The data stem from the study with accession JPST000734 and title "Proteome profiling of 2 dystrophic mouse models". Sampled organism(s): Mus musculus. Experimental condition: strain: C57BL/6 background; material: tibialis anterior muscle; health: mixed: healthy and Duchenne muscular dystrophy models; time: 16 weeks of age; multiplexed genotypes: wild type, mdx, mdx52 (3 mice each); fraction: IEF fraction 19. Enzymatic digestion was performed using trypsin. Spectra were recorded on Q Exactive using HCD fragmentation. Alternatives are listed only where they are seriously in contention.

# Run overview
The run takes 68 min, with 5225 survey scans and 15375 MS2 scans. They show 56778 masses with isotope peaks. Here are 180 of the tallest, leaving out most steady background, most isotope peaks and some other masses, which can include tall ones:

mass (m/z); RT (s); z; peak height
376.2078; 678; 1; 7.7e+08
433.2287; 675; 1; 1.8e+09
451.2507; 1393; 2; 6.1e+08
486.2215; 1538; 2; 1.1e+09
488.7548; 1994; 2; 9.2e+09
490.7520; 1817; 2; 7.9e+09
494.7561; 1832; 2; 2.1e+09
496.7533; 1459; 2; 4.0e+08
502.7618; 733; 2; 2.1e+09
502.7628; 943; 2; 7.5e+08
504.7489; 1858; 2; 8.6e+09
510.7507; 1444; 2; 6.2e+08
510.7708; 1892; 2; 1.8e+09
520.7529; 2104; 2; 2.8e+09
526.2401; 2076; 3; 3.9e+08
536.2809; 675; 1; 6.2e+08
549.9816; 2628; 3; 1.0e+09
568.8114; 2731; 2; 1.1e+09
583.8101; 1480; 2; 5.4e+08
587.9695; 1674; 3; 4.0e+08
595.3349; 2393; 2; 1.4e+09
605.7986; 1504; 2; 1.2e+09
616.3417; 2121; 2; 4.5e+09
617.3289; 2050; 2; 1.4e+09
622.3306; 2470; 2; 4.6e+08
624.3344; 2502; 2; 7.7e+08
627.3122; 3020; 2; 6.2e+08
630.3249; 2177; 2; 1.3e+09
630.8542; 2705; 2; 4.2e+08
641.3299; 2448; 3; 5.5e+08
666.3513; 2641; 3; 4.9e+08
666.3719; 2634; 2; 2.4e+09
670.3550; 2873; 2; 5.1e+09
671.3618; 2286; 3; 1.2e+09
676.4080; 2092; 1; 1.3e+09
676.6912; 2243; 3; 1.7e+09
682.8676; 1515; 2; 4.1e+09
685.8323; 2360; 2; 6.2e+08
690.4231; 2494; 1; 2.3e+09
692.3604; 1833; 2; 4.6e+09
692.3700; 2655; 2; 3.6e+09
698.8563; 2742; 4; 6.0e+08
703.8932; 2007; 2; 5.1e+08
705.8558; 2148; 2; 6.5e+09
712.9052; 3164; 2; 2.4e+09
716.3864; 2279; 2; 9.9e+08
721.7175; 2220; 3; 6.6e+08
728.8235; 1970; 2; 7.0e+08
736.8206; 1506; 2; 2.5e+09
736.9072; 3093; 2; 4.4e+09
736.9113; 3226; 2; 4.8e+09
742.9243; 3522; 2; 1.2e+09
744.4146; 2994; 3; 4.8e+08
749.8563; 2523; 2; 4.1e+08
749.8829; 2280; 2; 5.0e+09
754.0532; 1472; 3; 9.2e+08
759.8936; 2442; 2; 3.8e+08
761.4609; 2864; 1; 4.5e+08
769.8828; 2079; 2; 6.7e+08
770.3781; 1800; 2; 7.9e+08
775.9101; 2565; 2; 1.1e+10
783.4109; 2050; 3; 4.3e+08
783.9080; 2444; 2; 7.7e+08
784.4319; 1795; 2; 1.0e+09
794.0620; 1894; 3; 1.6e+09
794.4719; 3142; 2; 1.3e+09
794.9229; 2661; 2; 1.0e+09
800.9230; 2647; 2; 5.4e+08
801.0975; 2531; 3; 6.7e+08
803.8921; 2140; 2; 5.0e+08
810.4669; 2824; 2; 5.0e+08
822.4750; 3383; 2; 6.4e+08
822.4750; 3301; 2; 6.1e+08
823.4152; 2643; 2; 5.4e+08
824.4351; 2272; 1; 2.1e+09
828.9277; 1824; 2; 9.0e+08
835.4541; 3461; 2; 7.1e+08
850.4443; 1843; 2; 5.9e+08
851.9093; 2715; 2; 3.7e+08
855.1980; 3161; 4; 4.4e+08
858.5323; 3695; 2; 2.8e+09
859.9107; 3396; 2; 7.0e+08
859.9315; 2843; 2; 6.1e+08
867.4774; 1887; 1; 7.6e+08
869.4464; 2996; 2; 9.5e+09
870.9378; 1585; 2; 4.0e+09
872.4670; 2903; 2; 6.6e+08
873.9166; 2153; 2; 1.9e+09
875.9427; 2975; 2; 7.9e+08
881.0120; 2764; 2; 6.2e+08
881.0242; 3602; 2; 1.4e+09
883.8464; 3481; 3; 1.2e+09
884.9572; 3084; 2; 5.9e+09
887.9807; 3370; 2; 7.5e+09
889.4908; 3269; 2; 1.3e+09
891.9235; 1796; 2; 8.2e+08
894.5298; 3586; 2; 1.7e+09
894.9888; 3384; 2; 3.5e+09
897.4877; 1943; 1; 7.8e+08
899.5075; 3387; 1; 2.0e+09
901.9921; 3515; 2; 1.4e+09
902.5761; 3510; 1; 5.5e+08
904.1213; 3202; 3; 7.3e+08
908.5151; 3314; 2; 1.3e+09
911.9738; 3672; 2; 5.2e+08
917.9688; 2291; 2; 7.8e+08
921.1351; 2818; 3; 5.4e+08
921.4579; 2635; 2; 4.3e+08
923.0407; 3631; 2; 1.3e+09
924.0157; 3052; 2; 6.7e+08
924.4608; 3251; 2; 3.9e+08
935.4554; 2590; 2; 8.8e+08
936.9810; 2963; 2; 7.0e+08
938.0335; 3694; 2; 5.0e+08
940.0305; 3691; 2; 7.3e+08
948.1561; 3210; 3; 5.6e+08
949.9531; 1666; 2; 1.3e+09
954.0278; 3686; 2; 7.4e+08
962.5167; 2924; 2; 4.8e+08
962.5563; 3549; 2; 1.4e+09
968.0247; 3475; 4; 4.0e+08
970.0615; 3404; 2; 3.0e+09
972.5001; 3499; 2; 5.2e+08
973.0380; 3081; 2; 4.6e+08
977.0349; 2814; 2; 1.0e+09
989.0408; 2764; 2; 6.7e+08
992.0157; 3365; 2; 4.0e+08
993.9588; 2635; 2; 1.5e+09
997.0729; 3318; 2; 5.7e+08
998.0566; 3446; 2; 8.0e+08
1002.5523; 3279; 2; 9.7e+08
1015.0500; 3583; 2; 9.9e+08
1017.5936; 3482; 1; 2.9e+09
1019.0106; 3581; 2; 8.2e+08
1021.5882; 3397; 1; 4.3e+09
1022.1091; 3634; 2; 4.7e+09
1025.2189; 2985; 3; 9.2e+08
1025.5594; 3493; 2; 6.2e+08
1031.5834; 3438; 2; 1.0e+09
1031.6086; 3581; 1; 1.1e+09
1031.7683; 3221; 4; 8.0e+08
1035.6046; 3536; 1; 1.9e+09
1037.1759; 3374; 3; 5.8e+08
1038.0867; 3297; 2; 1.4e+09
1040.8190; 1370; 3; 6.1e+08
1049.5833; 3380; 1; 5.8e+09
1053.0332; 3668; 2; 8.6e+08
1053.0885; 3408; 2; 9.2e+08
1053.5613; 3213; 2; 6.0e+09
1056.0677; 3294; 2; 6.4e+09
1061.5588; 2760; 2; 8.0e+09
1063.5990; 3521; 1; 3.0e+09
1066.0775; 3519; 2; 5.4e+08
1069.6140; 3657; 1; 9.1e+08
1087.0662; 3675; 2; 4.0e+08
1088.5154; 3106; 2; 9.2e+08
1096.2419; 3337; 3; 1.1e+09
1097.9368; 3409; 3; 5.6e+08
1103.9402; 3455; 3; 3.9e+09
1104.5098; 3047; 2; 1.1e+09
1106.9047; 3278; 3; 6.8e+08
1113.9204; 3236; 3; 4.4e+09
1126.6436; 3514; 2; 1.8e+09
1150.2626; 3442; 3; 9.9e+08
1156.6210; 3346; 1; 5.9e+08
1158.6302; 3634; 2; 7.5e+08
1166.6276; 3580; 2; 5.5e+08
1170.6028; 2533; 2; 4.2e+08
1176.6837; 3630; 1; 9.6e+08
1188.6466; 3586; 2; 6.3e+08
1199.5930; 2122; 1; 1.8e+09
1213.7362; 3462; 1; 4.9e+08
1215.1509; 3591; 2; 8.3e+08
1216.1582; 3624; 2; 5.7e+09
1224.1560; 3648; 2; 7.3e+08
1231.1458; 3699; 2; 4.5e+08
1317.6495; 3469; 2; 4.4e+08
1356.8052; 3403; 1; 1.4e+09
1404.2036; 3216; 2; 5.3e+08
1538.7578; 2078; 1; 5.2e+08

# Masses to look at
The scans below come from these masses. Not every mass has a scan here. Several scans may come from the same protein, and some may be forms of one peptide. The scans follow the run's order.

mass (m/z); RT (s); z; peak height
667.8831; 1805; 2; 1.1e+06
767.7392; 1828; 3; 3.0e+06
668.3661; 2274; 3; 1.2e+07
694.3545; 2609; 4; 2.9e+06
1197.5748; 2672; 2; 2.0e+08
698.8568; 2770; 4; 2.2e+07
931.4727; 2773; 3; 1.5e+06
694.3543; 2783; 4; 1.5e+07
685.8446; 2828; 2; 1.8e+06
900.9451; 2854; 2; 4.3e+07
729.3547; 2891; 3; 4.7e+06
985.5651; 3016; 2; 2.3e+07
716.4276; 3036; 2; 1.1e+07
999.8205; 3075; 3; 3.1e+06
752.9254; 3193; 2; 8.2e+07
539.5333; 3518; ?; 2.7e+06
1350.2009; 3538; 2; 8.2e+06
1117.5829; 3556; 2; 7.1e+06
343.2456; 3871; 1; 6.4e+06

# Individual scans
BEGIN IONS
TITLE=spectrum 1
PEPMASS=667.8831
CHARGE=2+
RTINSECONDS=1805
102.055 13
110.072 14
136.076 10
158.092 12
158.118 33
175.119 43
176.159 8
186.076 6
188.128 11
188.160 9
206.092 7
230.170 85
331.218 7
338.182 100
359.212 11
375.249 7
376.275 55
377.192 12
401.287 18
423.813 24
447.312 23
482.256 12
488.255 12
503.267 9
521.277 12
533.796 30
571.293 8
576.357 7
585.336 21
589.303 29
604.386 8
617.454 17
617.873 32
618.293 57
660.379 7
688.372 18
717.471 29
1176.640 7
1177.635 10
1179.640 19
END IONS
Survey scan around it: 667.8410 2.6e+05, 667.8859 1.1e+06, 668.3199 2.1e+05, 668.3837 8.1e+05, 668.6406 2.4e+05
Best hit: (tmt)-GSEDLK(succ)K(tmt) (90%)
Source protein: Myoglobin (Mb, P04247)
Peak annotations: {"whole tag": 230.17, "b4+": 618.29, "y1+": 376.28, "y3+": 717.47, "E immonium": 102.06, "b3+": 503.27, "y2+": 604.39}

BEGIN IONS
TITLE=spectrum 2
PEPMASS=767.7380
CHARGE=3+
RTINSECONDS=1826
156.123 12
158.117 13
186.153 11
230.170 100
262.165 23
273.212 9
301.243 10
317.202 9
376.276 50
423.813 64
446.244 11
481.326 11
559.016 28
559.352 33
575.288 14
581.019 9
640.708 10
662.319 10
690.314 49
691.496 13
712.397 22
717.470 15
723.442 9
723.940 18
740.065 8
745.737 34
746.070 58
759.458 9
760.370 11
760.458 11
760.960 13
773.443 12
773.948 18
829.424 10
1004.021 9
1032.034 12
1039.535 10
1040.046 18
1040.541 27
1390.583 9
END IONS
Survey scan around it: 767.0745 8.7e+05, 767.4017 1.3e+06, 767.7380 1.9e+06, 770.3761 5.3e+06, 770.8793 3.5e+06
Best hit: (tmt)-SEEDM(ox)K(succ)GSEDLK(tmt)K(tmt) picked at isotope +2 (90%)
Source protein: Myoglobin (Mb, P04247)
Peak annotations: {"whole tag": 230.17, "y3++": 423.81, "precursor-CH4SO+++ iso1": 746.07, "y1+": 376.28, "b4+": 690.31, "precursor-CH4SO+++": 745.74, "b3+": 575.29, "y4++": 481.33, "b2+": 446.24, "a4+": 662.32, "b1+": 317.20}

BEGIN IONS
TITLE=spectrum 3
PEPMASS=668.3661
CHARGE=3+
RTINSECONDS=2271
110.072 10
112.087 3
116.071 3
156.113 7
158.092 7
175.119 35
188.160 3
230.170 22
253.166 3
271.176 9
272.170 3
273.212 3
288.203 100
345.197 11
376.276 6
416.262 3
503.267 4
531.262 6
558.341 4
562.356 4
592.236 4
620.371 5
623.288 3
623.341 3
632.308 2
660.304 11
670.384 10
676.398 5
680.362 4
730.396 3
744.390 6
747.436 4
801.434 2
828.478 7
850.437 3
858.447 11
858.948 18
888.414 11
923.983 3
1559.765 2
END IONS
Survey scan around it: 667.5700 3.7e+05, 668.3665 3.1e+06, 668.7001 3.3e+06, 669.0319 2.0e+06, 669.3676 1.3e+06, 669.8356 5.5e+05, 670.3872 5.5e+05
Best hit: (tmt)-DGEEIDK(tmt)NQIN(deam)IR (99%)
Source protein: Myosin-binding protein C, slow-type (Mybpc1, Q6P6L5)
Peak annotations: {"y2+": 288.20, "y1+": 175.12, "whole tag": 230.17, "b11++ iso1": 858.95, "b11++": 858.45, "b4+": 660.30, "b6+": 888.41, "b1+": 345.20, "y2-NH3+": 271.18, "y1-NH3+": 158.09, "b3+": 531.26, "b9++": 744.39, "y7++": 558.34, "b8++": 680.36, "a3+": 503.27, "b7++": 623.34, "R-NH3 immonium": 112.09, "a4+": 632.31, "y11++": 801.43}

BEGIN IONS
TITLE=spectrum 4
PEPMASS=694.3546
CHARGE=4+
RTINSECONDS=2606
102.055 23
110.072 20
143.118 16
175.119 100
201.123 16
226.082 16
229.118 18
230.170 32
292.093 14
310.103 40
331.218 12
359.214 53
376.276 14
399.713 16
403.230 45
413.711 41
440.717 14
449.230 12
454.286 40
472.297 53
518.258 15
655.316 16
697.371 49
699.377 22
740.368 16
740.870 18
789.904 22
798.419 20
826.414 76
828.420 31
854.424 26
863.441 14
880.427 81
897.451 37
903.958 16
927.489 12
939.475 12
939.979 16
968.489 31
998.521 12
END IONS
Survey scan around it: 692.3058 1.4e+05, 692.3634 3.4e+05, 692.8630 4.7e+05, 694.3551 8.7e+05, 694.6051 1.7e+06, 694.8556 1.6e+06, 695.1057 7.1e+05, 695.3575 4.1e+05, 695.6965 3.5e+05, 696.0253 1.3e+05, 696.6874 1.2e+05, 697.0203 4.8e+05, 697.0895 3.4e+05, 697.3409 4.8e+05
Best hit: (tmt)-EID(-h2o)QEAAVEVSQLRDPQHDLDR (85%)
Source protein: Cytochrome b-c1 complex subunit Rieske, mitochondrial (Uqcrfs1, Q9CR68)
Peak annotations: {"y1+": 175.12, "y7+": 880.43, "b5+": 826.41, "b1+": 359.21, "b2+": 472.30, "b4+": 697.37, "y3+": 403.23, "b2-H2O+": 454.29, "b6+": 897.45, "whole tag": 230.17, "b7+": 968.49, "y14++": 854.42, "E immonium": 102.06, "y13++": 789.90, "H immonium": 110.07, "a5+": 798.42, "y12++ iso1": 740.87, "int VE": 229.12, "int D(-h2o)Q": 226.08, "int VE-CO": 201.12, "y15++": 903.96, "y12++": 740.37, "y5+": 655.32, "y16++ iso1": 939.98, "y4+": 518.26, "y7++": 440.72, "a1+": 331.22, "y16++": 939.48}

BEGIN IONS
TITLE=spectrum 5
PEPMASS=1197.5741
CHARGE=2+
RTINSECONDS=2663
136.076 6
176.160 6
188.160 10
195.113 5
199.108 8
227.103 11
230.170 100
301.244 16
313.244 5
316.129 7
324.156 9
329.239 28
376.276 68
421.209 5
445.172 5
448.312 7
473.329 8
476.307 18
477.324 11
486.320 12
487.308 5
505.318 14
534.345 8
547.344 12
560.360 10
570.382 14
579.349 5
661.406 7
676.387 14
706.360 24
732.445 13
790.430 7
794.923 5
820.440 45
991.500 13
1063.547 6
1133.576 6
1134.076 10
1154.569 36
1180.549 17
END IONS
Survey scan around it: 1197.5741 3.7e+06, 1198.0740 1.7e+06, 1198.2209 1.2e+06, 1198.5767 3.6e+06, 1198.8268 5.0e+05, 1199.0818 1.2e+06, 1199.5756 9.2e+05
Best hit: (tmt)-VFAENM(ox)C(cam)GLSEDATM(ox)TK(tmt) (90%)
Source protein: Myosin-binding protein C, slow-type (Mybpc1, Q6P6L5)
Peak annotations: {"whole tag": 230.17, "y1+": 376.28, "b1+": 329.24, "b2+": 476.31, "a1+": 301.24, "b4+": 676.39, "y5-CH4SO+": 732.45, "b3+": 547.34, "y2+": 477.32, "y3-CH4SO+": 560.36, "b5+": 790.43, "a2+": 448.31, "y4-CH4SO+": 661.41, "y8-CH4SO+": 1063.55}

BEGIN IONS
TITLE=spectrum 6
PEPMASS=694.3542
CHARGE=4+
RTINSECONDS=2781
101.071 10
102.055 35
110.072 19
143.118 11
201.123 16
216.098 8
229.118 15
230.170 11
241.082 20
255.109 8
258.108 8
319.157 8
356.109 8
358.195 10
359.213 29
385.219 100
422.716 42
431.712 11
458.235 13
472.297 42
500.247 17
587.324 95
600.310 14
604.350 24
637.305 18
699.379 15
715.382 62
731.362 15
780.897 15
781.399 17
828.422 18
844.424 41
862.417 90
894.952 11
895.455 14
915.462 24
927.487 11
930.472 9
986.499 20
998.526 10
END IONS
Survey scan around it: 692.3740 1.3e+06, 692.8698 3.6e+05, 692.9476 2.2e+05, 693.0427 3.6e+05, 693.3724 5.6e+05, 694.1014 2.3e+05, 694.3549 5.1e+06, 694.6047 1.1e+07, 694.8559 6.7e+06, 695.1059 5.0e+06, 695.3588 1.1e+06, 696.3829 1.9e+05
Best hit: (tmt)-EIDQEAAVEVSQLRDPQHDLD(-h2o)R (85%)
Source protein: Cytochrome b-c1 complex subunit Rieske, mitochondrial (Uqcrfs1, Q9CR68)
Peak annotations: {"y3+": 385.22, "b3+": 587.32, "y7+": 862.42, "b4+": 715.38, "b2+": 472.30, "b5+": 844.42, "E immonium": 102.06, "b1+": 359.21, "b6+": 915.46, "b7+": 986.50, "H immonium": 110.07, "y5+": 637.31, "y4+": 500.25, "y13++ iso1": 781.40, "int ID-CO": 201.12, "y13++": 780.90, "y12++": 731.36, "int ID": 229.12, "y15++ iso1": 895.46, "y15++": 894.95, "whole tag": 230.17, "y7++": 431.71, "Q immonium": 101.07, "y16++": 930.47, "int QE": 258.11, "int SQ": 216.10, "y2-NH3+": 255.11, "y5++": 319.16}

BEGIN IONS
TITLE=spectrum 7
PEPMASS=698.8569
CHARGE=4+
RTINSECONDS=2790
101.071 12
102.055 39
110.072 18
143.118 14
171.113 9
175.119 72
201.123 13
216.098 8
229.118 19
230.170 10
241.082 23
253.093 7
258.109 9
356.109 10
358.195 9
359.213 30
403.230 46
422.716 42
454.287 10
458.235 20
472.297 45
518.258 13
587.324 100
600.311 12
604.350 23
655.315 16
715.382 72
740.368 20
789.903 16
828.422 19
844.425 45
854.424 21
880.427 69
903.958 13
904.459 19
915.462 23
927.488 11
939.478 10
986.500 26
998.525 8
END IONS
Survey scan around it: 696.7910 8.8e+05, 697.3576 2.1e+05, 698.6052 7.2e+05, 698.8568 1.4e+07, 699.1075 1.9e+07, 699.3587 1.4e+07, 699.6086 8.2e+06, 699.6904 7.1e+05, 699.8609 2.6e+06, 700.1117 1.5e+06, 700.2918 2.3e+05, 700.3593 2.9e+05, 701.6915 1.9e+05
Compared with scan 4, this peptide measures about 18.01 Da heavier. The peaks in common include scan 4's y4+, y5+, y7+, y12++, y13++, y14++, y15++ and y16++. Shifted by that mass: scan 4's b4+ to 715.38, b5+ to 844.43, b6+ to 915.46, b7+ to 986.50.
Best hit: (tmt)-EIDQEAAVEVSQLRDPQHDLDR (99%)
Source protein: Cytochrome b-c1 complex subunit Rieske, mitochondrial (Uqcrfs1, Q9CR68)
Peak annotations: {"b3+": 587.32, "y1+": 175.12, "b4+": 715.38, "y7+": 880.43, "y3+": 403.23, "b5+": 844.43, "b2+": 472.30, "E immonium": 102.06, "b1+": 359.21, "b7+": 986.50, "b6+": 915.46, "y14++": 854.42, "y12++": 740.37, "int ID": 229.12, "y15++ iso1": 904.46, "H immonium": 110.07, "y13++": 789.90, "y5+": 655.32, "int AV-CO": 143.12, "y4+": 518.26, "y15++": 903.96, "int ID-CO": 201.12, "Q immonium": 101.07, "whole tag": 230.17, "b2-H2O+": 454.29, "y16++": 939.48, "int QE": 258.11, "int AV": 171.11, "int SQ": 216.10, "int HD": 253.09}

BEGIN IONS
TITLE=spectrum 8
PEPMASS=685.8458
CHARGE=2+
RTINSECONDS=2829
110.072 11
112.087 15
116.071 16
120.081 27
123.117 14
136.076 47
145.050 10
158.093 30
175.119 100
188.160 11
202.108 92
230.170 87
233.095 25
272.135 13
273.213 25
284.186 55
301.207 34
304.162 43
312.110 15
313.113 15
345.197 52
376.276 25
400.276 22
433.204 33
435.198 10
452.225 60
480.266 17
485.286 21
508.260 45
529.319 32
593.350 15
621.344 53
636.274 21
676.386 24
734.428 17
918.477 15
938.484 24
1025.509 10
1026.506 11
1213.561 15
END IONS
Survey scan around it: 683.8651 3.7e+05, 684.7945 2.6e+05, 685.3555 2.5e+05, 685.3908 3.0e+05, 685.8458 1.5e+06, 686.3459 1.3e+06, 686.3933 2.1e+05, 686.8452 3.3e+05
Best hit: (tmt)-AVEFFDEER (99%)
Source protein: E3 ubiquitin-protein ligase SMURF2 (Smurf2, A2A5Z6)
Peak annotations: {"y1+": 175.12, "whole tag": 230.17, "y2+": 304.16, "b1+": 301.21, "y3+": 433.20, "b3+": 529.32, "y1-NH3+": 158.09, "F immonium": 120.08, "a1+": 273.21, "b6+": 938.48, "b4+": 676.39, "b2+": 400.28, "R-NH3 immonium": 112.09}

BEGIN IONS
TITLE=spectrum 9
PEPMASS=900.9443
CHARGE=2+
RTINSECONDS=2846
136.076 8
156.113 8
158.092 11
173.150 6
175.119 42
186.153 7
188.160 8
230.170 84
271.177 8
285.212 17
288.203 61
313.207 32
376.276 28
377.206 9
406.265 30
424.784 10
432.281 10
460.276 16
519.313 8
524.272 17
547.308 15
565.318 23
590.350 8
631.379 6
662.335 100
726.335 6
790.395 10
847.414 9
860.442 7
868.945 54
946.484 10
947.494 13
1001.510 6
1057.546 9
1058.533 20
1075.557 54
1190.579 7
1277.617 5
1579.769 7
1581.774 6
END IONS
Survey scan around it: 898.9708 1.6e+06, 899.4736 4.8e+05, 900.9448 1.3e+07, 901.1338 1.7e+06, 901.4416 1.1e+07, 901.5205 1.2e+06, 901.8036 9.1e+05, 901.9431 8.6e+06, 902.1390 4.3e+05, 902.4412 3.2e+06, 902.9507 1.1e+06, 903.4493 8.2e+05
Best hit: (tmt)-M(ox)FSN(deam)QGVC(cam)TLEIR (99%)
Source protein: Myosin-binding protein C, slow-type (Mybpc1, Q6P6L5)
Peak annotations: {"b4-CH4SO+": 662.34, "whole tag": 230.17, "y2+": 288.20, "precursor-CH4SO++": 868.95, "y9+": 1075.56, "y1+": 175.12, "y9-NH3+": 1058.53, "b2+": 524.27, "b2-CH4SO+": 460.28, "b3-CH4SO+": 547.31, "y8+": 947.49, "y1-NH3+": 158.09, "b7-CH4SO+": 946.48, "b5-CH4SO+": 790.40, "y9-H2O+": 1057.55, "b1+": 377.21, "b6-CH4SO+": 847.41, "y2-NH3+": 271.18, "y10+": 1190.58, "y5+": 631.38, "b4+": 726.34, "y11+": 1277.62}

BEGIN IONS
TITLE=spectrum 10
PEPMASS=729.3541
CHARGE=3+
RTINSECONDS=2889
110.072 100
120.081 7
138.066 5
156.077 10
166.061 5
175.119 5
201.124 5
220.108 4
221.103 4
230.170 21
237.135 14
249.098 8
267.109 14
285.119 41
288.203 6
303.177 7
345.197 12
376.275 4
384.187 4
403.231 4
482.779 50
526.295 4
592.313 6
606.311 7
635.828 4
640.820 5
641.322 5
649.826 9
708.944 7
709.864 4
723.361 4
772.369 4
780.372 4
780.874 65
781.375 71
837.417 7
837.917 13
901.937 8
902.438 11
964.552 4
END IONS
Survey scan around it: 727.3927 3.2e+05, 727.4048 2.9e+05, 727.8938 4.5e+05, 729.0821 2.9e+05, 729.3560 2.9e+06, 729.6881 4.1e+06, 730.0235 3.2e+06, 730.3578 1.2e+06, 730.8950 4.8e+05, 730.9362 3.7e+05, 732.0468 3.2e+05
Best hit: (tmt)-DK(tmt)FDSC(cam)SFDLEVHE (99%)
Source protein: Myosin-binding protein C, slow-type (Mybpc1, Q6P6L5)
Peak annotations: {"H immonium": 110.07, "b9++ iso1": 781.38, "b9++": 780.87, "b4++": 482.78, "y2+": 285.12, "whole tag": 230.17, "y2-H2O+": 267.11, "int VH": 237.14, "b10++ iso1": 837.92, "b1+": 345.20, "b11++ iso1": 902.44, "b7++": 649.83, "b11++": 901.94, "F immonium": 120.08, "b6++": 606.31, "b10++": 837.42, "b7-H2O++ iso1": 641.32, "b7-H2O++": 640.82, "y3+": 384.19, "b8++": 723.36, "b4+": 964.55, "b5++": 526.30}

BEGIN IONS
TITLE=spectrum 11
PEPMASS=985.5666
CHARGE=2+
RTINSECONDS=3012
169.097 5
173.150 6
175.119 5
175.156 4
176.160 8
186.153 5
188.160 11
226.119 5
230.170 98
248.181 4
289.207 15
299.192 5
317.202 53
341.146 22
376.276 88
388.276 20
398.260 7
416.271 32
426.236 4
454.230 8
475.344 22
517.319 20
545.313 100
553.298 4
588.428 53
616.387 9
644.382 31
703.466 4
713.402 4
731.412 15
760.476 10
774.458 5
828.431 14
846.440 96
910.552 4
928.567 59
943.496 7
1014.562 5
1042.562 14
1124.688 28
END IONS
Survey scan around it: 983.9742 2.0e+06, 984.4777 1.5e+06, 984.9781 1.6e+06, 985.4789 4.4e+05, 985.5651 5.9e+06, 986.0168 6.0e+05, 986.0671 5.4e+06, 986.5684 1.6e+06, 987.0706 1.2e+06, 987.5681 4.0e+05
Best hit: (tmt)-SVEVSDPVPAGDLVK(tmt) (99%)
Source protein: Protein-glutamine gamma-glutamyltransferase 2 (Tgm2, P21981)
Peak annotations: {"b3+": 545.31, "whole tag": 230.17, "b6+": 846.44, "y1+": 376.28, "y7+": 928.57, "b1+": 317.20, "y3+": 588.43, "b2+": 416.27, "b4+": 644.38, "y9+": 1124.69, "y2+": 475.34, "int PAGD": 341.15, "a2+": 388.28, "a3+": 517.32, "b5+": 731.41, "a1+": 289.21, "b8+": 1042.56, "b6-H2O+": 828.43, "y5+": 760.48, "a4+": 616.39, "int PAGDL": 454.23, "b7+": 943.50, "b2-H2O+": 398.26, "a8+": 1014.56, "int PAG": 226.12, "int PA": 169.10, "int PAGDLV": 553.30, "y7-H2O+": 910.55}

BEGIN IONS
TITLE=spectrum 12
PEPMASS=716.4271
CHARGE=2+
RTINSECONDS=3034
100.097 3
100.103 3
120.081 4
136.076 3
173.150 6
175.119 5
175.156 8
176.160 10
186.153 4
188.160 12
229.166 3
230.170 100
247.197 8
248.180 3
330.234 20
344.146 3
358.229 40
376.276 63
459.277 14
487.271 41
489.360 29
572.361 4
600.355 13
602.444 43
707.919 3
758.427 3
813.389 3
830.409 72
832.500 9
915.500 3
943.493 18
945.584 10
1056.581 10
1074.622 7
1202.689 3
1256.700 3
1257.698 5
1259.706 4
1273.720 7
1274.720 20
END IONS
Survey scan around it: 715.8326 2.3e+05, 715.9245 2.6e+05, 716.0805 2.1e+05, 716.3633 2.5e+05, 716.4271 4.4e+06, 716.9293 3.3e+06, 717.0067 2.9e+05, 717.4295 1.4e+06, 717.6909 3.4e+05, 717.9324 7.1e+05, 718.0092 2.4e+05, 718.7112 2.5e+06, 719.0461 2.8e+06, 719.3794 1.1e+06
Best hit: (tmt)-QELDDILK(tmt) (99%)
Source protein: Chromodomain-helicase-DNA-binding protein 5 (Chd5, A2A8L1) (or a close relative)
Peak annotations: {"whole tag": 230.17, "b5+": 830.41, "y1+": 376.28, "y3+": 602.44, "b2+": 487.27, "b1+": 358.23, "y2+": 489.36, "a1+": 330.23, "b6+": 943.49, "a2+": 459.28, "b3+": 600.36, "y6+": 945.58, "b7+": 1056.58, "y5+": 832.50, "y7+": 1074.62, "a3+": 572.36, "precursor-NH3++": 707.92, "a6+": 915.50, "int LDD": 344.15, "b5-NH3+": 813.39}

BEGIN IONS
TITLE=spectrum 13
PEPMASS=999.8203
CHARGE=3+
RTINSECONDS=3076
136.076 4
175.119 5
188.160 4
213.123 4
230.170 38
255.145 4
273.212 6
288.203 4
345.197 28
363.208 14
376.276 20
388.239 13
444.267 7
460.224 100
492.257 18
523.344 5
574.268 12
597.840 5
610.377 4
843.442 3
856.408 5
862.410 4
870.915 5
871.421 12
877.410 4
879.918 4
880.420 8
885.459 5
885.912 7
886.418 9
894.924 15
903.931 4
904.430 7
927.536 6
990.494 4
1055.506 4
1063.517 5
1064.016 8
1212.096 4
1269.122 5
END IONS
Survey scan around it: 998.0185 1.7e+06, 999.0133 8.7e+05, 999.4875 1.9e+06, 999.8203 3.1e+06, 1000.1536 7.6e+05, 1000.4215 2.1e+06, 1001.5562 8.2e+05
Best hit: (tmt)-DDNPSLPPFERPEAEAMC(cam)TSFK(tmt) picked at isotope +1 (40%)
Source protein: Albumin (Alb, P07724), if the peptide is right
Peak annotations: {"b2+": 460.22, "whole tag": 230.17, "b1+": 345.20, "y1+": 376.28, "b3+": 574.27, "y20++": 1269.12, "y2+": 523.34, "y19++": 1212.10, "y3+": 610.38}

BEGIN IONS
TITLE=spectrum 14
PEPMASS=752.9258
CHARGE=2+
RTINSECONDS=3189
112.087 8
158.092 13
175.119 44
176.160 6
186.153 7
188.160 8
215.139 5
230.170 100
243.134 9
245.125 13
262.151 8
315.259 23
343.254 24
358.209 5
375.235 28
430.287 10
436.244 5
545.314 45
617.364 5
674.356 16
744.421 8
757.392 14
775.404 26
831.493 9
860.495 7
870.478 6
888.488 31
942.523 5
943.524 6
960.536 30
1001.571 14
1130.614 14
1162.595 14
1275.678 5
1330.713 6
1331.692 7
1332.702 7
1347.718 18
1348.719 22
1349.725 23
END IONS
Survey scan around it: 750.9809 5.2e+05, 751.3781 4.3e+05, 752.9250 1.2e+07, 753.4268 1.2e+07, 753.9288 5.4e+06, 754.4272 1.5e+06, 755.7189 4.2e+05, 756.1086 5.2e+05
Best hit: (tmt)-LSDETLLEISR (99%)
Source protein: Hexokinase-2 (Hk2, O08528)
Peak annotations: {"whole tag": 230.17, "b3+": 545.31, "y1+": 175.12, "b6+": 888.49, "y8+": 960.54, "y3+": 375.24, "b5+": 775.40, "b1+": 343.25, "a1+": 315.26, "b4+": 674.36, "y10+": 1162.60, "b7+": 1001.57, "b5-H2O+": 757.39, "b8+": 1130.61, "y1-NH3+": 158.09, "y2-NH3+": 245.13, "b2+": 430.29, "int LE": 243.13, "y7+": 831.49, "y2+": 262.15, "R-NH3 immonium": 112.09, "a6+": 860.50, "b6-H2O+": 870.48, "y8-H2O+ iso1": 943.52, "y3-NH3+": 358.21, "y5+": 617.36, "y8-H2O+": 942.52, "int TL": 215.14}

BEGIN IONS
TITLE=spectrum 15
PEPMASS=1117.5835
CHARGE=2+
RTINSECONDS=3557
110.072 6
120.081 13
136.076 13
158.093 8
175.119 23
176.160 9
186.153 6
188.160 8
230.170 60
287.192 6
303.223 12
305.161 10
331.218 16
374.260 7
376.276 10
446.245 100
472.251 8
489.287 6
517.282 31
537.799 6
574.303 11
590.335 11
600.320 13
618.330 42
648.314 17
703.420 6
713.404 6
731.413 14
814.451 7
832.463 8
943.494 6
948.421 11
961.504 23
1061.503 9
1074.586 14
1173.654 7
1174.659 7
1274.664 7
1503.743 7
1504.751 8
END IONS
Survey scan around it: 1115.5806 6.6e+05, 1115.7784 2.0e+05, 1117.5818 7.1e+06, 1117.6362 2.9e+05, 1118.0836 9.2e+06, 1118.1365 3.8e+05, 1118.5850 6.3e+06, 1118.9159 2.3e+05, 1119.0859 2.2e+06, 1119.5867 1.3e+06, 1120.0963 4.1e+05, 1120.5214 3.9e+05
Best hit: (tmt)-TN(deam)ATITELVIGNEYYFR (99%)
Source protein: Myosin-binding protein C, slow-type (Mybpc1, Q6P6L5)
Peak annotations: {"b2+": 446.25, "whole tag": 230.17, "b4+": 618.33, "b3+": 517.28, "b7+": 961.50, "y1+": 175.12, "y4+": 648.31, "b1+": 331.22, "b8+": 1074.59, "b5+": 731.41, "b4-H2O+": 600.32, "F immonium": 120.08, "Y immonium": 136.08, "a1+": 303.22, "y7+": 948.42, "a4+": 590.34, "y2-NH3+": 305.16, "y8+": 1061.50, "y12+ iso1": 1504.75, "y1-NH3+": 158.09, "b6+": 832.46, "b6-H2O+": 814.45, "b9+ iso1": 1174.66, "y12+": 1503.74, "b9+": 1173.65, "a3+": 489.29, "b7-H2O+": 943.49, "b5-H2O+": 713.40, "a5+": 703.42}

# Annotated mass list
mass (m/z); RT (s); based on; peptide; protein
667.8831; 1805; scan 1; (tmt)-GSEDLK(succ)K(tmt); Mb
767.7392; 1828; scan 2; (tmt)-SEEDM(ox)K(succ)GSEDLK(tmt)K(tmt) picked at isotope +2; Mb
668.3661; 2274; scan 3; (tmt)-DGEEIDK(tmt)NQIN(deam)IR; Mybpc1
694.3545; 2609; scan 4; (tmt)-EID(-h2o)QEAAVEVSQLRDPQHDLDR; Uqcrfs1
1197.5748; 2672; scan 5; (tmt)-VFAENM(ox)C(cam)GLSEDATM(ox)TK(tmt); Mybpc1
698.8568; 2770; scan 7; (tmt)-EIDQEAAVEVSQLRDPQHDLDR; Uqcrfs1
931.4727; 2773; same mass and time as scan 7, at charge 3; (tmt)-EIDQEAAVEVSQLRDPQHDLDR; Uqcrfs1
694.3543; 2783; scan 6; (tmt)-EIDQEAAVEVSQLRDPQHDLD(-h2o)R; Uqcrfs1
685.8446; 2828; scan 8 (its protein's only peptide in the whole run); (tmt)-AVEFFDEER; Smurf2 (rests on one peptide)
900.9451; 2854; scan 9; (tmt)-M(ox)FSN(deam)QGVC(cam)TLEIR; Mybpc1
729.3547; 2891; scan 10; (tmt)-DK(tmt)FDSC(cam)SFDLEVHE; Mybpc1
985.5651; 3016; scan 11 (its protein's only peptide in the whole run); (tmt)-SVEVSDPVPAGDLVK(tmt); Tgm2 (rests on one peptide)
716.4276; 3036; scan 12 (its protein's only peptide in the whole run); (tmt)-QELDDILK(tmt); Chd5 (or a close relative) (rests on one peptide)
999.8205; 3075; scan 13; (tmt)-DDNPSLPPFERPEAEAMC(cam)TSFK(tmt) picked at isotope +1 (only a guess); Alb, if the peptide is right
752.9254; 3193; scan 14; (tmt)-LSDETLLEISR; Hk2
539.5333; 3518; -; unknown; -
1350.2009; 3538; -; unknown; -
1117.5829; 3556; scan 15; (tmt)-TN(deam)ATITELVIGNEYYFR; Mybpc1
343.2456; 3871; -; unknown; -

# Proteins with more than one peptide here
- Scans 1 and 2: 2 peptides of Myoglobin (Mb, P04247). These scans cover residues 52-64 of its 154 residues.
- Scans 3, 5, 9, 10 and 15: 5 peptides of Myosin-binding protein C, slow-type (Mybpc1, Q6P6L5). These scans cover residues 149-162, 859-871, 971-1004 and 1078-1090 of its 1124 residues.